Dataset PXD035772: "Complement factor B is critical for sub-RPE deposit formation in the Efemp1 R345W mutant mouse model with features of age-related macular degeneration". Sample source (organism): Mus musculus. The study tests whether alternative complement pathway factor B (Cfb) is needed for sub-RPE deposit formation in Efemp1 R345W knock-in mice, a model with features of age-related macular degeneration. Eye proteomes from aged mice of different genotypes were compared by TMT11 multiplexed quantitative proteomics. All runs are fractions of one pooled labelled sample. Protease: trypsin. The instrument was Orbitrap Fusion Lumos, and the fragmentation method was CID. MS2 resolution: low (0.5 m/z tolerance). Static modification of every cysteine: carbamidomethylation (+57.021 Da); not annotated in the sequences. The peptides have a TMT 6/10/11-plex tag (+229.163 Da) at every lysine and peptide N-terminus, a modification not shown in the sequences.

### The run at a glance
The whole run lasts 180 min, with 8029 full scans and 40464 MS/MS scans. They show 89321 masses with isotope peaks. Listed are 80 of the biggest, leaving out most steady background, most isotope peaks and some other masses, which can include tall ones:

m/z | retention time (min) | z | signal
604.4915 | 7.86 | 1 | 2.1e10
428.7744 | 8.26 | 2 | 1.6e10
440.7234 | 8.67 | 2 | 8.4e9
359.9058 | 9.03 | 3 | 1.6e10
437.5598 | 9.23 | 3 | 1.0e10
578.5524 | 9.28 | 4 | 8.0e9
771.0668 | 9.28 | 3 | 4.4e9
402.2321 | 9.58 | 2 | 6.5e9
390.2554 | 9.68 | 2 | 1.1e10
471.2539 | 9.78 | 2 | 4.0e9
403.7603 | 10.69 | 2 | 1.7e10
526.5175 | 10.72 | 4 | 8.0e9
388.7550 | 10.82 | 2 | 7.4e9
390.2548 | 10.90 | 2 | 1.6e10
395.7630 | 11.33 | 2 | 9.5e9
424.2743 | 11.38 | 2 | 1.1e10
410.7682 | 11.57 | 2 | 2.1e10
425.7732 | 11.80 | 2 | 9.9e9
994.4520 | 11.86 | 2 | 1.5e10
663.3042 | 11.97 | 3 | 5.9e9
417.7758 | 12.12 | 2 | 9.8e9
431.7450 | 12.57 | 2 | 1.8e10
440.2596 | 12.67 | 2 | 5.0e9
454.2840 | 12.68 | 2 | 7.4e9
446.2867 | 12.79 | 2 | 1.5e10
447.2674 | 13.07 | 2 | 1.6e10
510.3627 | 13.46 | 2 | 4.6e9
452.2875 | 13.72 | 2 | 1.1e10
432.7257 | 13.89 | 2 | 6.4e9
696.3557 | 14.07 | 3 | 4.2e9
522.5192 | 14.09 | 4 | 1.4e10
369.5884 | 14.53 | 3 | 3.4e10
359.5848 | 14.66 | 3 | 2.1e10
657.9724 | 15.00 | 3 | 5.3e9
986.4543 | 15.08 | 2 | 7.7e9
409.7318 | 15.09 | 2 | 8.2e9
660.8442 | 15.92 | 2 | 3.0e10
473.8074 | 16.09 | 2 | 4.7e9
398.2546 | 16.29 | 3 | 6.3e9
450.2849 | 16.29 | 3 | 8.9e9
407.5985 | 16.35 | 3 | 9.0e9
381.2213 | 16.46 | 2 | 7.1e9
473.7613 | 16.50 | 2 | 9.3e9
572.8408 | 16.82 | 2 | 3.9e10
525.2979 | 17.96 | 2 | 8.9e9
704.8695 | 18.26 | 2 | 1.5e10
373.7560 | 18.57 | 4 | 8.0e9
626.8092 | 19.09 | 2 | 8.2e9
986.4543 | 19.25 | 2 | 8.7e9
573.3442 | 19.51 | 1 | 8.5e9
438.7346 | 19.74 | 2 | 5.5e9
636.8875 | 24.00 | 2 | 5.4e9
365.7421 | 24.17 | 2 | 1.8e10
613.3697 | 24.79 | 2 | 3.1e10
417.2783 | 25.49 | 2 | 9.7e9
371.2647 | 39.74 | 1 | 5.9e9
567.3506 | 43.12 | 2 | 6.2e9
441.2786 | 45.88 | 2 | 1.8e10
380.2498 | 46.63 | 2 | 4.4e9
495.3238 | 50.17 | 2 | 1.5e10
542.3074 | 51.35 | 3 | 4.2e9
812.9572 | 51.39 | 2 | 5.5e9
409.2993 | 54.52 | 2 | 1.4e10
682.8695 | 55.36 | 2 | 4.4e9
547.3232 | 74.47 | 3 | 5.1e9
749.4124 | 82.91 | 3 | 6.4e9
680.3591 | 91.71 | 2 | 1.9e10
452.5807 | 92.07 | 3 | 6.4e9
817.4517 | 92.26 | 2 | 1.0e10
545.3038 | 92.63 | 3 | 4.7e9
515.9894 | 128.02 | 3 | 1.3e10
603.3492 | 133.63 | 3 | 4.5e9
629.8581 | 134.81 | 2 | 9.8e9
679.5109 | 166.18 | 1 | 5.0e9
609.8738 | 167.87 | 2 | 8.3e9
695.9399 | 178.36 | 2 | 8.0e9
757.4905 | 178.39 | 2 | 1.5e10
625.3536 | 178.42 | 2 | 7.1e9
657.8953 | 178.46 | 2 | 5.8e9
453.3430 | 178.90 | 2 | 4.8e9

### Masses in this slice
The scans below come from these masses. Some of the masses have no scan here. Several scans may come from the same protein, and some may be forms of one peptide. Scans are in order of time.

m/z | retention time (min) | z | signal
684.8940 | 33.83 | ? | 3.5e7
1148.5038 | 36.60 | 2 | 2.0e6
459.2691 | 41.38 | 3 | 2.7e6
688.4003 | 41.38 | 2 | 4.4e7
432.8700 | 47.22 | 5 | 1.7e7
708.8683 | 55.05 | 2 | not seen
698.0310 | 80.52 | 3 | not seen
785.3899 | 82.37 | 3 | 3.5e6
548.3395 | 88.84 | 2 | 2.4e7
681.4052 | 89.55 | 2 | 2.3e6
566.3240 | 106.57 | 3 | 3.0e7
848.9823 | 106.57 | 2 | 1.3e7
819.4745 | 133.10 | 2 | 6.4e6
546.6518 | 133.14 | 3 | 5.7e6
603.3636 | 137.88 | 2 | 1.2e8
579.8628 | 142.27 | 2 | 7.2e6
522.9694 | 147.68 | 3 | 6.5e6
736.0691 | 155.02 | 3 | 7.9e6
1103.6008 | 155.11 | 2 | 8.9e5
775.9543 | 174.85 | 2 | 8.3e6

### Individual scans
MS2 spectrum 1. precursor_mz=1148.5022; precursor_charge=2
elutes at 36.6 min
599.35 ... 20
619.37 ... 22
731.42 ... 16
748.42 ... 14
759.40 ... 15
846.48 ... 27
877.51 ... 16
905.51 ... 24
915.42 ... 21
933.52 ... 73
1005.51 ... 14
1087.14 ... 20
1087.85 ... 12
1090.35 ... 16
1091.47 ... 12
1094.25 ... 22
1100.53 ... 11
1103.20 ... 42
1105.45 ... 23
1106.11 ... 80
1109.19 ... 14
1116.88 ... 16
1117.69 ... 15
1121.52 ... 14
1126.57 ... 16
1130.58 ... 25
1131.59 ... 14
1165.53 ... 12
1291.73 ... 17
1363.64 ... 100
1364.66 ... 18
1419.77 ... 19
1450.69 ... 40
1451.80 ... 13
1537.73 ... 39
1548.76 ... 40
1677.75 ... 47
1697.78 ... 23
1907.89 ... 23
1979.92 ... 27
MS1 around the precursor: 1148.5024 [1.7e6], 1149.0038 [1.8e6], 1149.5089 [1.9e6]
Rank 1: SGPQCSSPTCQEETEDVR
Certainty: high, 99%
Source protein: Palmdelphin (Palmd, Q9JHU2)
Ion assignments: 619.37: y5+, 748.42: y6+, 877.51: y7+, 1005.51: y8+, 1165.53: y9+, 1363.64: y11+, 1450.69: y12+, 1537.73: y13+, 1697.78: y14+, 1979.92: y17+, 599.35: b4+, 759.40: b5+, 846.48: b6+, 933.52: b7+, 1291.73: b10+, 1419.77: b11+, 1548.76: b12+, 1677.75: b13+, 1907.89: b15+, 915.42: b7-H2O+, 905.51: a7+, 731.42: a5+ or y6-NH3+, 1364.66: y11+ isotope, 1451.80: y12+ isotope

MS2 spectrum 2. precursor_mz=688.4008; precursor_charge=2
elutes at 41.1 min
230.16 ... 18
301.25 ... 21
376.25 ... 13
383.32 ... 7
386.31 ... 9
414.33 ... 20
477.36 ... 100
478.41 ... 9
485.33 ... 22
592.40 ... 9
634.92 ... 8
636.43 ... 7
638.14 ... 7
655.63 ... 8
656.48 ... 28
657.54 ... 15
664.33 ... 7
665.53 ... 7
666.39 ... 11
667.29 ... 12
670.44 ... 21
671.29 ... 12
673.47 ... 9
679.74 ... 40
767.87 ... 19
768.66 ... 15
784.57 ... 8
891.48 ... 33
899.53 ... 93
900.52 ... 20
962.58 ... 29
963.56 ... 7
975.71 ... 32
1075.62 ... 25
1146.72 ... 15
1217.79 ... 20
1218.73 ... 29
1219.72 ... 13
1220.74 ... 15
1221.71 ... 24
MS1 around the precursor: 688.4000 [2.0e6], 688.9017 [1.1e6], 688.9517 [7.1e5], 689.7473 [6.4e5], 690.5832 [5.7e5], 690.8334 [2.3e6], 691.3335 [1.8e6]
Rank 1: ALAGNQDTK
Certainty: high, 99%
Source protein: Alpha-2-macroglobulin-P (A2m, Q6GQT1)
Ion assignments: 376.25: y1+, 477.36: y2+, 592.40: y3+, 891.48: y6+, 962.58: y7+, 1075.62: y8+, 301.25: b1+, 414.33: b2+, 485.33: b3+, 656.48: b5+, 784.57: b6+, 899.53: b7+, 386.31: a2+, 679.74: p-H2O++, 478.41: y2+ isotope, 657.54: b5+ isotope, 900.52: b7+ isotope, 963.56: y7+ isotope

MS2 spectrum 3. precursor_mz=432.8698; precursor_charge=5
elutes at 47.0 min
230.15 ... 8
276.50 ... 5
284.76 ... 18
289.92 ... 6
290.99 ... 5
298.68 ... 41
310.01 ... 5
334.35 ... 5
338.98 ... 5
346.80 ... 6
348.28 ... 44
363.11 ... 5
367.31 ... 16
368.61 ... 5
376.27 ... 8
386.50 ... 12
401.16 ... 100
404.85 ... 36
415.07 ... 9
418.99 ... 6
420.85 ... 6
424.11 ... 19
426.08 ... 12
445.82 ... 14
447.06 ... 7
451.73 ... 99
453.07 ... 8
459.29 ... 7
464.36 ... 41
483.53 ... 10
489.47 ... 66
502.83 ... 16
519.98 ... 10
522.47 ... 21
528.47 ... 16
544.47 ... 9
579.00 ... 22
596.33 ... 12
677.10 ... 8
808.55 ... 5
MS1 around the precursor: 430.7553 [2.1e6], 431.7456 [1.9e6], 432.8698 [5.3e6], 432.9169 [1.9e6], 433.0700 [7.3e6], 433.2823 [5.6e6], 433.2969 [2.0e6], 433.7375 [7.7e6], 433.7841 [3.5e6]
Rank 1: AGTHVLPVTQGHKK
Certainty: high, 99%
Source protein: Alpha-2-macroglobulin-P (A2m, Q6GQT1)
Ion assignments: 376.27: y1+, 367.31: y2++, 464.36: y4++, 528.47: y5++, 579.00: y6++, 677.10: y8++, 451.73: y8+++, 489.47: y9+++, 522.47: y10+++, 459.29: b3+, 596.33: b4+, 298.68: b4++, 348.28: b5++, 808.55: b6+, 404.85: b6++, 502.83: b8++, 544.47: b9-H2O++

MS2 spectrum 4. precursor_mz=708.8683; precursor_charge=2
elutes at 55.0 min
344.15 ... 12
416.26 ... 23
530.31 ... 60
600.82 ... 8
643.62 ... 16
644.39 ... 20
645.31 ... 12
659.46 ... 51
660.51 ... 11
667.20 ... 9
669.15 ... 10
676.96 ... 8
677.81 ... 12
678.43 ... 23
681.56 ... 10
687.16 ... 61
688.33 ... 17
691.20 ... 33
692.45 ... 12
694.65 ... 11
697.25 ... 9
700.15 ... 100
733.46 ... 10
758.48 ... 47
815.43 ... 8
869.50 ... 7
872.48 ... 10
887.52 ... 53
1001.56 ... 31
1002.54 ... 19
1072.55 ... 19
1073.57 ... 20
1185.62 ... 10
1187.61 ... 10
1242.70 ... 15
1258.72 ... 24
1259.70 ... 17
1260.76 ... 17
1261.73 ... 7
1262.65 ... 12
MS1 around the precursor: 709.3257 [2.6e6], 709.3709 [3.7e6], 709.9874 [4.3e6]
Rank 1: NADEVGGEALGR
Certainty: high, 99%
Source protein: Beta-globin (Hbb-bs, A8DUK4)
Ion assignments: 416.26: y4+, 887.52: y9+, 1002.54: y10+, 1073.57: y11+, 344.15: b1+, 530.31: b3+, 815.43: b6+, 872.48: b7+, 1001.56: b8+, 1072.55: b9+, 1185.62: b10+, 1242.70: b11+, 869.50: y9-H2O+, 659.46: y7+ or b4+, 758.48: y8+ or b5+, 700.15: p-H2O++

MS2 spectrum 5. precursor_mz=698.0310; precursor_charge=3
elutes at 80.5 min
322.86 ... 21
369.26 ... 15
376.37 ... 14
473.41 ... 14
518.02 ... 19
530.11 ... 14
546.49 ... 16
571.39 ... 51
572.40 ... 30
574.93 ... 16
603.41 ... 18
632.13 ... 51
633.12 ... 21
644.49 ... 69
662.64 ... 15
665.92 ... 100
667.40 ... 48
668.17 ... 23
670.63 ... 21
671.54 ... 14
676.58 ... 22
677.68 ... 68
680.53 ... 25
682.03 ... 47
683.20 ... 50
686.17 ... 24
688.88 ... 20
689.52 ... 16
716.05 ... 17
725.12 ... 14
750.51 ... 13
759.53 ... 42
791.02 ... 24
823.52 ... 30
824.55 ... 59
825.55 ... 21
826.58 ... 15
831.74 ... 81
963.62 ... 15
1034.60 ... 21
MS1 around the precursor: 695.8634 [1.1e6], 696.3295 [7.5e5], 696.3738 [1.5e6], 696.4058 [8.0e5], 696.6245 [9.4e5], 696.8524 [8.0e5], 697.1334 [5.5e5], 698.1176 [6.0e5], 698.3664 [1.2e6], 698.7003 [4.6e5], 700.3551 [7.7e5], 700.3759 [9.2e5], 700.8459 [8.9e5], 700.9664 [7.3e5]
Rank 1: SYLGGGAGAAGGGGADPGNK
Certainty: fairly high, 90%
Source protein: Transcriptional repressor protein YY1 (Yy1, Q00899)
Ion assignments: 376.37: y1+, 644.49: y4+, 322.86: y4++, 759.53: y5+, 530.11: y10++, 750.51: y17++, 963.62: b9+, 1034.60: b10+, 518.02: b10++, 546.49: b11++, 574.93: b12++, 603.41: b13++, 632.13: b14++, 667.40: b15++, 725.12: b16++, 689.52: b5-H2O+, 716.05: b16-H2O++

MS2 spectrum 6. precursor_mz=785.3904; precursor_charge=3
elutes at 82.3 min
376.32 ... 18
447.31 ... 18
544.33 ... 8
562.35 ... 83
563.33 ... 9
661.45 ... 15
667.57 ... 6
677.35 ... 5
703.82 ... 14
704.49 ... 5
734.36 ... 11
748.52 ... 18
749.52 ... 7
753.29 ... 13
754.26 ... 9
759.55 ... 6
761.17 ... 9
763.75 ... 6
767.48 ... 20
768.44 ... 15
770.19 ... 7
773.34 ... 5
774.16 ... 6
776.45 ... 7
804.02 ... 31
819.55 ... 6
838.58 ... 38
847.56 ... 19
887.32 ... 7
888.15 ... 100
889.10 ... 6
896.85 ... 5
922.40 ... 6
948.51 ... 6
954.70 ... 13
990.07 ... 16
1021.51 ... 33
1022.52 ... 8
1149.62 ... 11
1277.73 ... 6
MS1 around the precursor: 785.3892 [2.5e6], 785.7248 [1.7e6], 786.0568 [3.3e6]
Rank 1: ESCQSTVQQEEASVDAK
Certainty: high, 99%
Source protein: RB1-inducible coiled-coil protein 1 (Rb1cc1, Q9ESK9)
Ion assignments: 376.32: y1+, 447.31: y2+, 562.35: y3+, 661.45: y4+, 748.52: y5+, 819.55: y6+, 948.51: y7+, 667.57: y10++, 767.48: y12++, 734.36: b4+, 922.40: b6+, 1021.51: b7+, 1149.62: b8+, 1277.73: b9+, 703.82: b10++, 804.02: b12++, 847.56: b13++, 896.85: b14++, 954.70: b15++, 544.33: y3-H2O+, 759.55: b11-H2O++, 838.58: b13-H2O++, 888.15: b14-H2O++, 563.33: y3+ isotope, 749.52: y5+ isotope, 1022.52: b7+ isotope

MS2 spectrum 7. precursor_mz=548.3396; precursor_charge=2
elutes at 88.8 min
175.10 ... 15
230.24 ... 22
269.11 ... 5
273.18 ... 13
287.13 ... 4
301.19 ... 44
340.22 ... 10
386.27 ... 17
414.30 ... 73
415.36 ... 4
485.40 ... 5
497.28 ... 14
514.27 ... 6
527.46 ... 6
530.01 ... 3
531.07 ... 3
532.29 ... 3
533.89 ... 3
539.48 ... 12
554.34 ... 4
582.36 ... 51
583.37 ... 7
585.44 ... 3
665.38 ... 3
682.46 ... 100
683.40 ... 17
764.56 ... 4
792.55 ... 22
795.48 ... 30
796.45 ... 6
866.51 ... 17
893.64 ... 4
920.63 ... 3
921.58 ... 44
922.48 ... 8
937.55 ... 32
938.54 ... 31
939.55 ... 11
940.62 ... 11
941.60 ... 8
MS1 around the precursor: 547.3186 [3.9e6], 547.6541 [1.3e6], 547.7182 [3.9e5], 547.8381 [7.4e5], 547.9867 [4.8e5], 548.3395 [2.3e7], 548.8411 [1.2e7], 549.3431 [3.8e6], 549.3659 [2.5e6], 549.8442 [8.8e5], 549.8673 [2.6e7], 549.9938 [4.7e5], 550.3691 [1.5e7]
Rank 1: ALPAPIER
Certainty: high, 99%
Source protein: Ig gamma-3 chain C region (P03987)
Ion assignments: 175.10: y1+, 514.27: y4+, 585.44: y5+, 682.46: y6+, 795.48: y7+, 301.19: b1+, 414.30: b2+, 582.36: b4+, 792.55: b6+, 921.58: b7+, 287.13: y2-NH3+, 497.28: y4-NH3+, 665.38: y6-NH3+, 273.18: a1+, 386.27: a2+, 554.34: a4+, 764.56: a6+, 893.64: a7+, 539.48: p-H2O++, 415.36: b2+ isotope, 583.37: b4+ isotope, 683.40: y6+ isotope, 796.45: y7+ isotope, 922.48: b7+ isotope

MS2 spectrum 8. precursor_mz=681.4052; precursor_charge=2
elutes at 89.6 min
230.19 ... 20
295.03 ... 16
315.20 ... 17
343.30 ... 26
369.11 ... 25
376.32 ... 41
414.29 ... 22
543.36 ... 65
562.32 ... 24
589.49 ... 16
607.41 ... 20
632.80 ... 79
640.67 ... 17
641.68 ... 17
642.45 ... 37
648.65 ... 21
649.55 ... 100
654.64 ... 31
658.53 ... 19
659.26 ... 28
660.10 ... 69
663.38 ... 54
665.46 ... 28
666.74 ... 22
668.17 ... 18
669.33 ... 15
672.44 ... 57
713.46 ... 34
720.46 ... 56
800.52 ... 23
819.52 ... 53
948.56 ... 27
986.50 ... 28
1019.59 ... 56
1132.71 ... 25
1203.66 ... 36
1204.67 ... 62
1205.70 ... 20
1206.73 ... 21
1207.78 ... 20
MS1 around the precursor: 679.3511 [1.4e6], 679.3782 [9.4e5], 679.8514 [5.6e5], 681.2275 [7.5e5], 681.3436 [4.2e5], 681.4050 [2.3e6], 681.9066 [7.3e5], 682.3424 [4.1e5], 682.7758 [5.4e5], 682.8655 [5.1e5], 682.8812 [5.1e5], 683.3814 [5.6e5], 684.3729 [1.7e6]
Rank 1: LAEVASGEK
Certainty: high, 99%
Source protein: 14-3-3 protein eta (Ywhah, P68510)
Ion assignments: 376.32: y1+, 562.32: y3+, 649.55: y4+, 720.46: y5+, 819.52: y6+, 948.56: y7+, 1019.59: y8+, 343.30: b1+, 414.29: b2+, 543.36: b3+, 642.45: b4+, 713.46: b5+, 800.52: b6+, 986.50: b8+, 315.20: a1+, 672.44: p-H2O++

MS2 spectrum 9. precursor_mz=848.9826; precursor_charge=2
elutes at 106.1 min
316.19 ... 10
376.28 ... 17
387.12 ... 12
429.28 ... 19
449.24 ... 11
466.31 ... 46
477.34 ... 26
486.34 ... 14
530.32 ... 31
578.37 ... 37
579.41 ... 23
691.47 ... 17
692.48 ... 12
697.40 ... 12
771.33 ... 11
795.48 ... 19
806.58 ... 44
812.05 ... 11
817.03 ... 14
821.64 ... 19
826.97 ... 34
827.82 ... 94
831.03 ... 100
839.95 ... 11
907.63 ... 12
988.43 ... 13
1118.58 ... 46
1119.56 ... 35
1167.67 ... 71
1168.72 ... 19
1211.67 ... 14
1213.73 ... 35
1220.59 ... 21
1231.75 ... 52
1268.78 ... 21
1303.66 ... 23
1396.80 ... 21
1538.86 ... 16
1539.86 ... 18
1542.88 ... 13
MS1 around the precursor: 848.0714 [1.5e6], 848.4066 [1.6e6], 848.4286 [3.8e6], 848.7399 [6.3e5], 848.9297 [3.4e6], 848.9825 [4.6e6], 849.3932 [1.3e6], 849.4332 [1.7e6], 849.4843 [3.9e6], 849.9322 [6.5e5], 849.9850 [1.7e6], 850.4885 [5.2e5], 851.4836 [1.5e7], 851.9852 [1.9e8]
Rank 1: AQTPQVYTIPPPR
Certainty: fairly high, 90%
Source protein: Ig gamma-3 chain C region (P03987)
Ion assignments: 466.31: y4+, 579.41: y5+, 1167.67: y10+, 1268.78: y11+, 1396.80: y12+, 429.28: b2+, 530.32: b3+, 1118.58: b8+, 1231.75: b9+, 449.24: y4-NH3+, 1213.73: b9-H2O+, 839.95: p-H2O++, 1119.56: b8+ isotope, 1168.72: y10+ isotope

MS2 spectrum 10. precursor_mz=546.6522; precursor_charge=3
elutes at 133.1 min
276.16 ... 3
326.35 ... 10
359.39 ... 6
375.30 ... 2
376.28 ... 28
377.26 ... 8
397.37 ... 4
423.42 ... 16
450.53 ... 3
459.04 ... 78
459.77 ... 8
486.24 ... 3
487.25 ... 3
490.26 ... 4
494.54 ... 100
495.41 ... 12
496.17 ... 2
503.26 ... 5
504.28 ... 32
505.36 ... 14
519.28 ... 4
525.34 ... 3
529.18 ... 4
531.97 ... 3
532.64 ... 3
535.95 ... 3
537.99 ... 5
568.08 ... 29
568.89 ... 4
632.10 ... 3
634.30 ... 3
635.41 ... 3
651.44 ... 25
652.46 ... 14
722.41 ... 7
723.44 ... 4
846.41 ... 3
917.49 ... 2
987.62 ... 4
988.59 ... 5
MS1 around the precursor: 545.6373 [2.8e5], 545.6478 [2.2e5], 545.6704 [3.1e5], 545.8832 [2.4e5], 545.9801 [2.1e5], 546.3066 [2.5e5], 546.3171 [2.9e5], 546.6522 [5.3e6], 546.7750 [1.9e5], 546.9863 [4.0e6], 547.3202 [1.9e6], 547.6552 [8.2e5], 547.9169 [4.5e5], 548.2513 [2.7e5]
Rank 1: FTPAAQAAFQK
Certainty: high, 99%
Source protein: Beta-globin (Hbb-bs, A8DUK4) (or a close relative)
Ion assignments: 376.28: y1+, 504.28: y2+, 651.44: y3+, 326.35: y3++, 722.41: y4+, 397.37: y5++, 423.42: b6++, 459.04: b7++, 987.62: b8+, 494.54: b8++, 568.08: b9++, 505.36: y2+ isotope, 723.44: y4+ isotope

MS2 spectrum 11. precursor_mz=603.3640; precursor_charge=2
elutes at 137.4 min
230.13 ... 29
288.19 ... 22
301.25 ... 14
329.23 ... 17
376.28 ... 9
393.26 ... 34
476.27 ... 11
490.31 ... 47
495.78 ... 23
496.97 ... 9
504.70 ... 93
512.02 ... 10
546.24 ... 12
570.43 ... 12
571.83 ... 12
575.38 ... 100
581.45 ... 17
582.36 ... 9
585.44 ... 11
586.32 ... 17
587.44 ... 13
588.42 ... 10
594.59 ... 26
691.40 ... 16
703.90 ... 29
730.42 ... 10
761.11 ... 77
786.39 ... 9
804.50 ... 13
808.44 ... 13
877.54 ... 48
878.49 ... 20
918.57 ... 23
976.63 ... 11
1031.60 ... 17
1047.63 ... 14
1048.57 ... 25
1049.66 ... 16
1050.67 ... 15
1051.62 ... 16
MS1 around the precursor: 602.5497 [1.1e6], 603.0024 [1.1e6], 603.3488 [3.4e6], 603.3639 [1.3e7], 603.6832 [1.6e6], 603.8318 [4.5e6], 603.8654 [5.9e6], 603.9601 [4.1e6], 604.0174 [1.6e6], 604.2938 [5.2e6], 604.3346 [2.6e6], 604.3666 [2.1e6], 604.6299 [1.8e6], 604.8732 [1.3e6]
Rank 1: VFTNLNIR
Certainty: high, 99%
Source protein: Alpha-2-macroglobulin-P (A2m, Q6GQT1)
Ion assignments: 288.19: y2+, 730.42: y6+, 877.54: y7+, 329.23: b1+, 476.27: b2+, 691.40: b4+, 804.50: b5+, 918.57: b6+, 1031.60: b7+, 786.39: b5-H2O+, 301.25: a1+, 594.59: p-H2O++, 878.49: y7+ isotope

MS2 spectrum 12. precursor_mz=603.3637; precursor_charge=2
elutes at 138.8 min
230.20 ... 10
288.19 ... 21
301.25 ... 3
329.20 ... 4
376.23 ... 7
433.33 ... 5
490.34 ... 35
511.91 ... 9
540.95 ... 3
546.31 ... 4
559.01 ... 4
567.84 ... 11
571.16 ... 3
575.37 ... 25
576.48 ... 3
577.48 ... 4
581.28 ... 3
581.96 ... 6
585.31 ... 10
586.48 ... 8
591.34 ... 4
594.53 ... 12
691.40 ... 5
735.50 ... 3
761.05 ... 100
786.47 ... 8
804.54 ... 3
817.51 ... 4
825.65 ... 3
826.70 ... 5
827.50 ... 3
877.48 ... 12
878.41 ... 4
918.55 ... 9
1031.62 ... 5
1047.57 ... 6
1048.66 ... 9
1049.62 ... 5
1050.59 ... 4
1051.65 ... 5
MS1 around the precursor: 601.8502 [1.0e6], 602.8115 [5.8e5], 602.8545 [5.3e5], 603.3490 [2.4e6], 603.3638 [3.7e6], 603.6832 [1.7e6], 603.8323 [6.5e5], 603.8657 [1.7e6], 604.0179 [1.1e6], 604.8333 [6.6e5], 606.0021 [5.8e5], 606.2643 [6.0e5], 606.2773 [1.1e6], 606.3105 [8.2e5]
Same precursor as scan 11. Recurring here: that scan's b1+, b4+, b5+, b6+, b7+, y2+ and y7+.
Rank 1: VFTNLNIR
Certainty: high, 99%
Source protein: Alpha-2-macroglobulin-P (A2m, Q6GQT1)
Ion assignments: 288.19: y2+, 877.48: y7+, 329.20: b1+, 577.48: b3+, 691.40: b4+, 804.54: b5+, 918.55: b6+, 1031.62: b7+, 786.47: b5-H2O+, 301.25: a1+, 594.53: p-H2O++, 878.41: y7+ isotope

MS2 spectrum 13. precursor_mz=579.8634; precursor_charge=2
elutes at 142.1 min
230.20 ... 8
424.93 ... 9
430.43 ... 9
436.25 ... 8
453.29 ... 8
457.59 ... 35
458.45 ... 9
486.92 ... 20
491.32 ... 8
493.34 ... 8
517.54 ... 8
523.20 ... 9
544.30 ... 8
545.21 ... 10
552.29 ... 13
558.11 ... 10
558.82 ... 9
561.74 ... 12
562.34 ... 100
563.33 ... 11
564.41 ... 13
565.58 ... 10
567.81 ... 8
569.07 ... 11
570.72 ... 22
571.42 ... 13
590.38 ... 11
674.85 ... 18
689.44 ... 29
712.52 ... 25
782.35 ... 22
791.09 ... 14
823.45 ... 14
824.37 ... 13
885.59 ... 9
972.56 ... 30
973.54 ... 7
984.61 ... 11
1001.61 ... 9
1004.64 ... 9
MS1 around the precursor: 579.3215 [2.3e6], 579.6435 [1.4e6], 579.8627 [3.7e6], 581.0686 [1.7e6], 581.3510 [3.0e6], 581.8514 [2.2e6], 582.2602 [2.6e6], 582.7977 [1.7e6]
Rank 1: FNVVPVVR
Certainty: high, 99%
Source protein: Protein mab-21-like 4 (Mab21l4, Q8CEZ4)
Ion assignments: 782.35: y7+, 491.32: b2+, 590.38: b3+, 689.44: b4+, 885.59: b6+, 984.61: b7+, 453.29: y4-NH3+, 562.34: a3+, 570.72: p-H2O++

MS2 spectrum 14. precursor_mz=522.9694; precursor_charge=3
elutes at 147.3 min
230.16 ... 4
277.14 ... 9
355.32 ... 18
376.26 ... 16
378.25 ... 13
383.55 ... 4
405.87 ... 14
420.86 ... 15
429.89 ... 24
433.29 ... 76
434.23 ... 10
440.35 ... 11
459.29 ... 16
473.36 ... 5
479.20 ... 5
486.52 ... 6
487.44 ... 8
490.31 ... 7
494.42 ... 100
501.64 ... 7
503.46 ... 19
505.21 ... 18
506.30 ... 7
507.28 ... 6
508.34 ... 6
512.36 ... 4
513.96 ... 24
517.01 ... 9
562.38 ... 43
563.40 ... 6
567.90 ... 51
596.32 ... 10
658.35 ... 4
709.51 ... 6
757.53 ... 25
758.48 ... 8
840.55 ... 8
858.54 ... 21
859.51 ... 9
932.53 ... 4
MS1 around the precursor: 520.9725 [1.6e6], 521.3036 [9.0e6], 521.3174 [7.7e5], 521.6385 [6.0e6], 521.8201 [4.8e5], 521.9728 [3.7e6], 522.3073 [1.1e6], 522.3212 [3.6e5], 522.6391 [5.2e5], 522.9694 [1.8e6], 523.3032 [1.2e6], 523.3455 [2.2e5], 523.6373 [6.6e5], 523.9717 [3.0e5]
Rank 1: M(ox)LPAVTFEGK
Certainty: high, 99%
Source protein: UDP-N-acetylhexosamine pyrophosphorylase-like protein 1 (Uap1l1, Q3TW96)
Ion assignments: 376.26: y1+, 433.29: y2+, 562.38: y3+, 709.51: y4+, 355.32: y4++, 405.87: y5++, 490.31: b2+, 658.35: b4+, 757.53: b5+, 858.54: b6+, 429.89: b6++, 503.46: b7++, 567.90: b8++, 840.55: b6-H2O+, 420.86: b6-H2O++, 494.42: b7-H2O++, 596.32: b9++ or y9++, 517.01: p-H2O+++, 434.23: y2+ isotope, 563.40: y3+ isotope, 758.48: b5+ isotope, 859.51: b6+ isotope

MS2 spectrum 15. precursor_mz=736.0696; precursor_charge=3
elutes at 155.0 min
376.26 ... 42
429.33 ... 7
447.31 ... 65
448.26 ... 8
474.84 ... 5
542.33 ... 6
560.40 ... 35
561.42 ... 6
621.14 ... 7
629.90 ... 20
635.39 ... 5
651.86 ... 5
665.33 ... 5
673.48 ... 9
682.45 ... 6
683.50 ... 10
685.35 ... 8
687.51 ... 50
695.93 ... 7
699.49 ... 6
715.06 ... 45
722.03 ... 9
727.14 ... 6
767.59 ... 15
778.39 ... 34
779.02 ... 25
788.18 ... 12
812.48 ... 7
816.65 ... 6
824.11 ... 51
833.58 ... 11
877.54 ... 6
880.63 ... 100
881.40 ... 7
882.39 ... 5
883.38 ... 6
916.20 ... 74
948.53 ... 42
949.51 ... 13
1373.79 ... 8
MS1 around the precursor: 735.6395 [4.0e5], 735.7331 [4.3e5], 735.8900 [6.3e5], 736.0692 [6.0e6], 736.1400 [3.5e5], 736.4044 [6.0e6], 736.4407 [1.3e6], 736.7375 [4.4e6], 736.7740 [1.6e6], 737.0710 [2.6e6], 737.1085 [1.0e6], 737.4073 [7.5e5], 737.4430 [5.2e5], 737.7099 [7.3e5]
Rank 1: YEIQNAPEQACLLAK
Certainty: high, 99%
Source protein: 14-3-3 protein eta (Ywhah, P68510)
Ion assignments: 376.26: y1+, 447.31: y2+, 560.40: y3+, 673.48: y4+, 833.58: y5+, 629.90: y9++, 665.33: y10++, 635.39: b3+, 877.54: b5+, 948.53: b6+, 474.84: b6++, 651.86: b9++, 1373.79: b10+, 687.51: b10++, 767.59: b11++, 824.11: b12++, 880.63: b13++, 916.20: b14++, 429.33: y2-H2O+, 542.33: y3-H2O+, 448.26: y2+ isotope, 561.42: y3+ isotope, 949.51: b6+ isotope

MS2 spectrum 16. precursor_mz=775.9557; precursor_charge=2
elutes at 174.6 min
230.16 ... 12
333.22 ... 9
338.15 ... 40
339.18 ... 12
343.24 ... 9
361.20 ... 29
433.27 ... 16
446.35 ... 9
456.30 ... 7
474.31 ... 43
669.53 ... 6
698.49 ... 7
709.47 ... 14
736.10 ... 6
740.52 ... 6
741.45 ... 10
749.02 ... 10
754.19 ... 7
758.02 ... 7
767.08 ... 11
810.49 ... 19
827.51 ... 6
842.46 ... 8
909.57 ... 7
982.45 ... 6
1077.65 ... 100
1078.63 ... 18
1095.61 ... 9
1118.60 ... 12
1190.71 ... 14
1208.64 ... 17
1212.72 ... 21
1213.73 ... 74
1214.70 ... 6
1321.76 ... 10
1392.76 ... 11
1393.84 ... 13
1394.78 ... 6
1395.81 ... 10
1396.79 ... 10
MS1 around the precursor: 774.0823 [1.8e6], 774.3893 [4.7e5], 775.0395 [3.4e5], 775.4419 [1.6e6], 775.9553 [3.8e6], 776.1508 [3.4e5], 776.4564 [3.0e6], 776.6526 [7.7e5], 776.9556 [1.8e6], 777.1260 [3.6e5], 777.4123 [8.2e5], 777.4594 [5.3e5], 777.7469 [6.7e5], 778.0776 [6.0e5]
Compared with scan 14, the neutral mass is about 15.99 Da lighter. Recurring here: scan 14's y2+ and y4+. Shifted by that mass: that scan's b2+ to 474.31, b5+ to 741.45, b6+ to 842.46.
Rank 1: MLPAVTFEGK
Certainty: high, 99%
Source protein: UDP-N-acetylhexosamine pyrophosphorylase-like protein 1 (Uap1l1, Q3TW96)
Ion assignments: 433.27: y2+, 709.47: y4+, 810.49: y5+, 909.57: y6+, 1077.65: y8+, 1190.71: y9+, 361.20: b1+, 474.31: b2+, 741.45: b5+, 842.46: b6+, 1118.60: b8+, 456.30: b2-H2O+, 333.22: a1+, 446.35: a2+, 767.08: p-H2O++, 1078.63: y8+ isotope

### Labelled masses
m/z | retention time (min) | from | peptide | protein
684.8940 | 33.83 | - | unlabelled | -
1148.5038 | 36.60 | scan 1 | SGPQCSSPTCQEETEDVR | Palmd
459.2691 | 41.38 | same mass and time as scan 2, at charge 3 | ALAGNQDTK | A2m
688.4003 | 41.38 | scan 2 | ALAGNQDTK | A2m
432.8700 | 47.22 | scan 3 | AGTHVLPVTQGHKK | A2m
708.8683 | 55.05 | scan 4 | NADEVGGEALGR | Hbb-bs
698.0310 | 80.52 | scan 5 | SYLGGGAGAAGGGGADPGNK | Yy1
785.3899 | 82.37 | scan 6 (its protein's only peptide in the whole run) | ESCQSTVQQEEASVDAK | Rb1cc1 (rests on one peptide)
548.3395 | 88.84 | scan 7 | ALPAPIER | Ig gamma-3 chain C region (P03987)
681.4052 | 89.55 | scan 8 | LAEVASGEK | Ywhah
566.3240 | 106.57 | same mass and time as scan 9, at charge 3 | AQTPQVYTIPPPR | Ig gamma-3 chain C region (P03987)
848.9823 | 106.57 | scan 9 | AQTPQVYTIPPPR | Ig gamma-3 chain C region (P03987)
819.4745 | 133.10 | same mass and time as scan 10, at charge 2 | FTPAAQAAFQK | Hbb-bs (or a close relative)
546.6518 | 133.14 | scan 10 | FTPAAQAAFQK | Hbb-bs (or a close relative)
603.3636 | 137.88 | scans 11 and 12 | VFTNLNIR | A2m
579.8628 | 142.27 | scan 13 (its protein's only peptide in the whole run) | FNVVPVVR | Mab21l4 (rests on one peptide)
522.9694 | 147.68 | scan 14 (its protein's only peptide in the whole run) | M(ox)LPAVTFEGK | Uap1l1 (rests on one peptide)
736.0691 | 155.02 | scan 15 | YEIQNAPEQACLLAK | Ywhah
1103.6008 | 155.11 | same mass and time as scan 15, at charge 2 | YEIQNAPEQACLLAK | Ywhah
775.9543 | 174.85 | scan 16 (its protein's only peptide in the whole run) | MLPAVTFEGK | Uap1l1 (rests on one peptide)

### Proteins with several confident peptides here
- Scans 2, 3, 11 and 12: 3 peptides of Alpha-2-macroglobulin-P (A2m, Q6GQT1). These scans cover residues 514-527, 685-692 and 1155-1163 of its 1474 residues.
- Scans 4 and 10: 2 peptides of Beta-globin (Hbb-bs, A8DUK4). These scans cover residues 20-31 and 123-133 of its 147 residues. 1 of the peptides could also come from a close relative.
- Scans 7 and 9: 2 peptides of Ig gamma-3 chain C region (P03987). These scans cover residues 209-216 and 225-237 of its 398 residues.
- Scans 8 and 15: 2 peptides of 14-3-3 protein eta (Ywhah, P68510). These scans cover residues 134-142 and 184-198 of its 246 residues.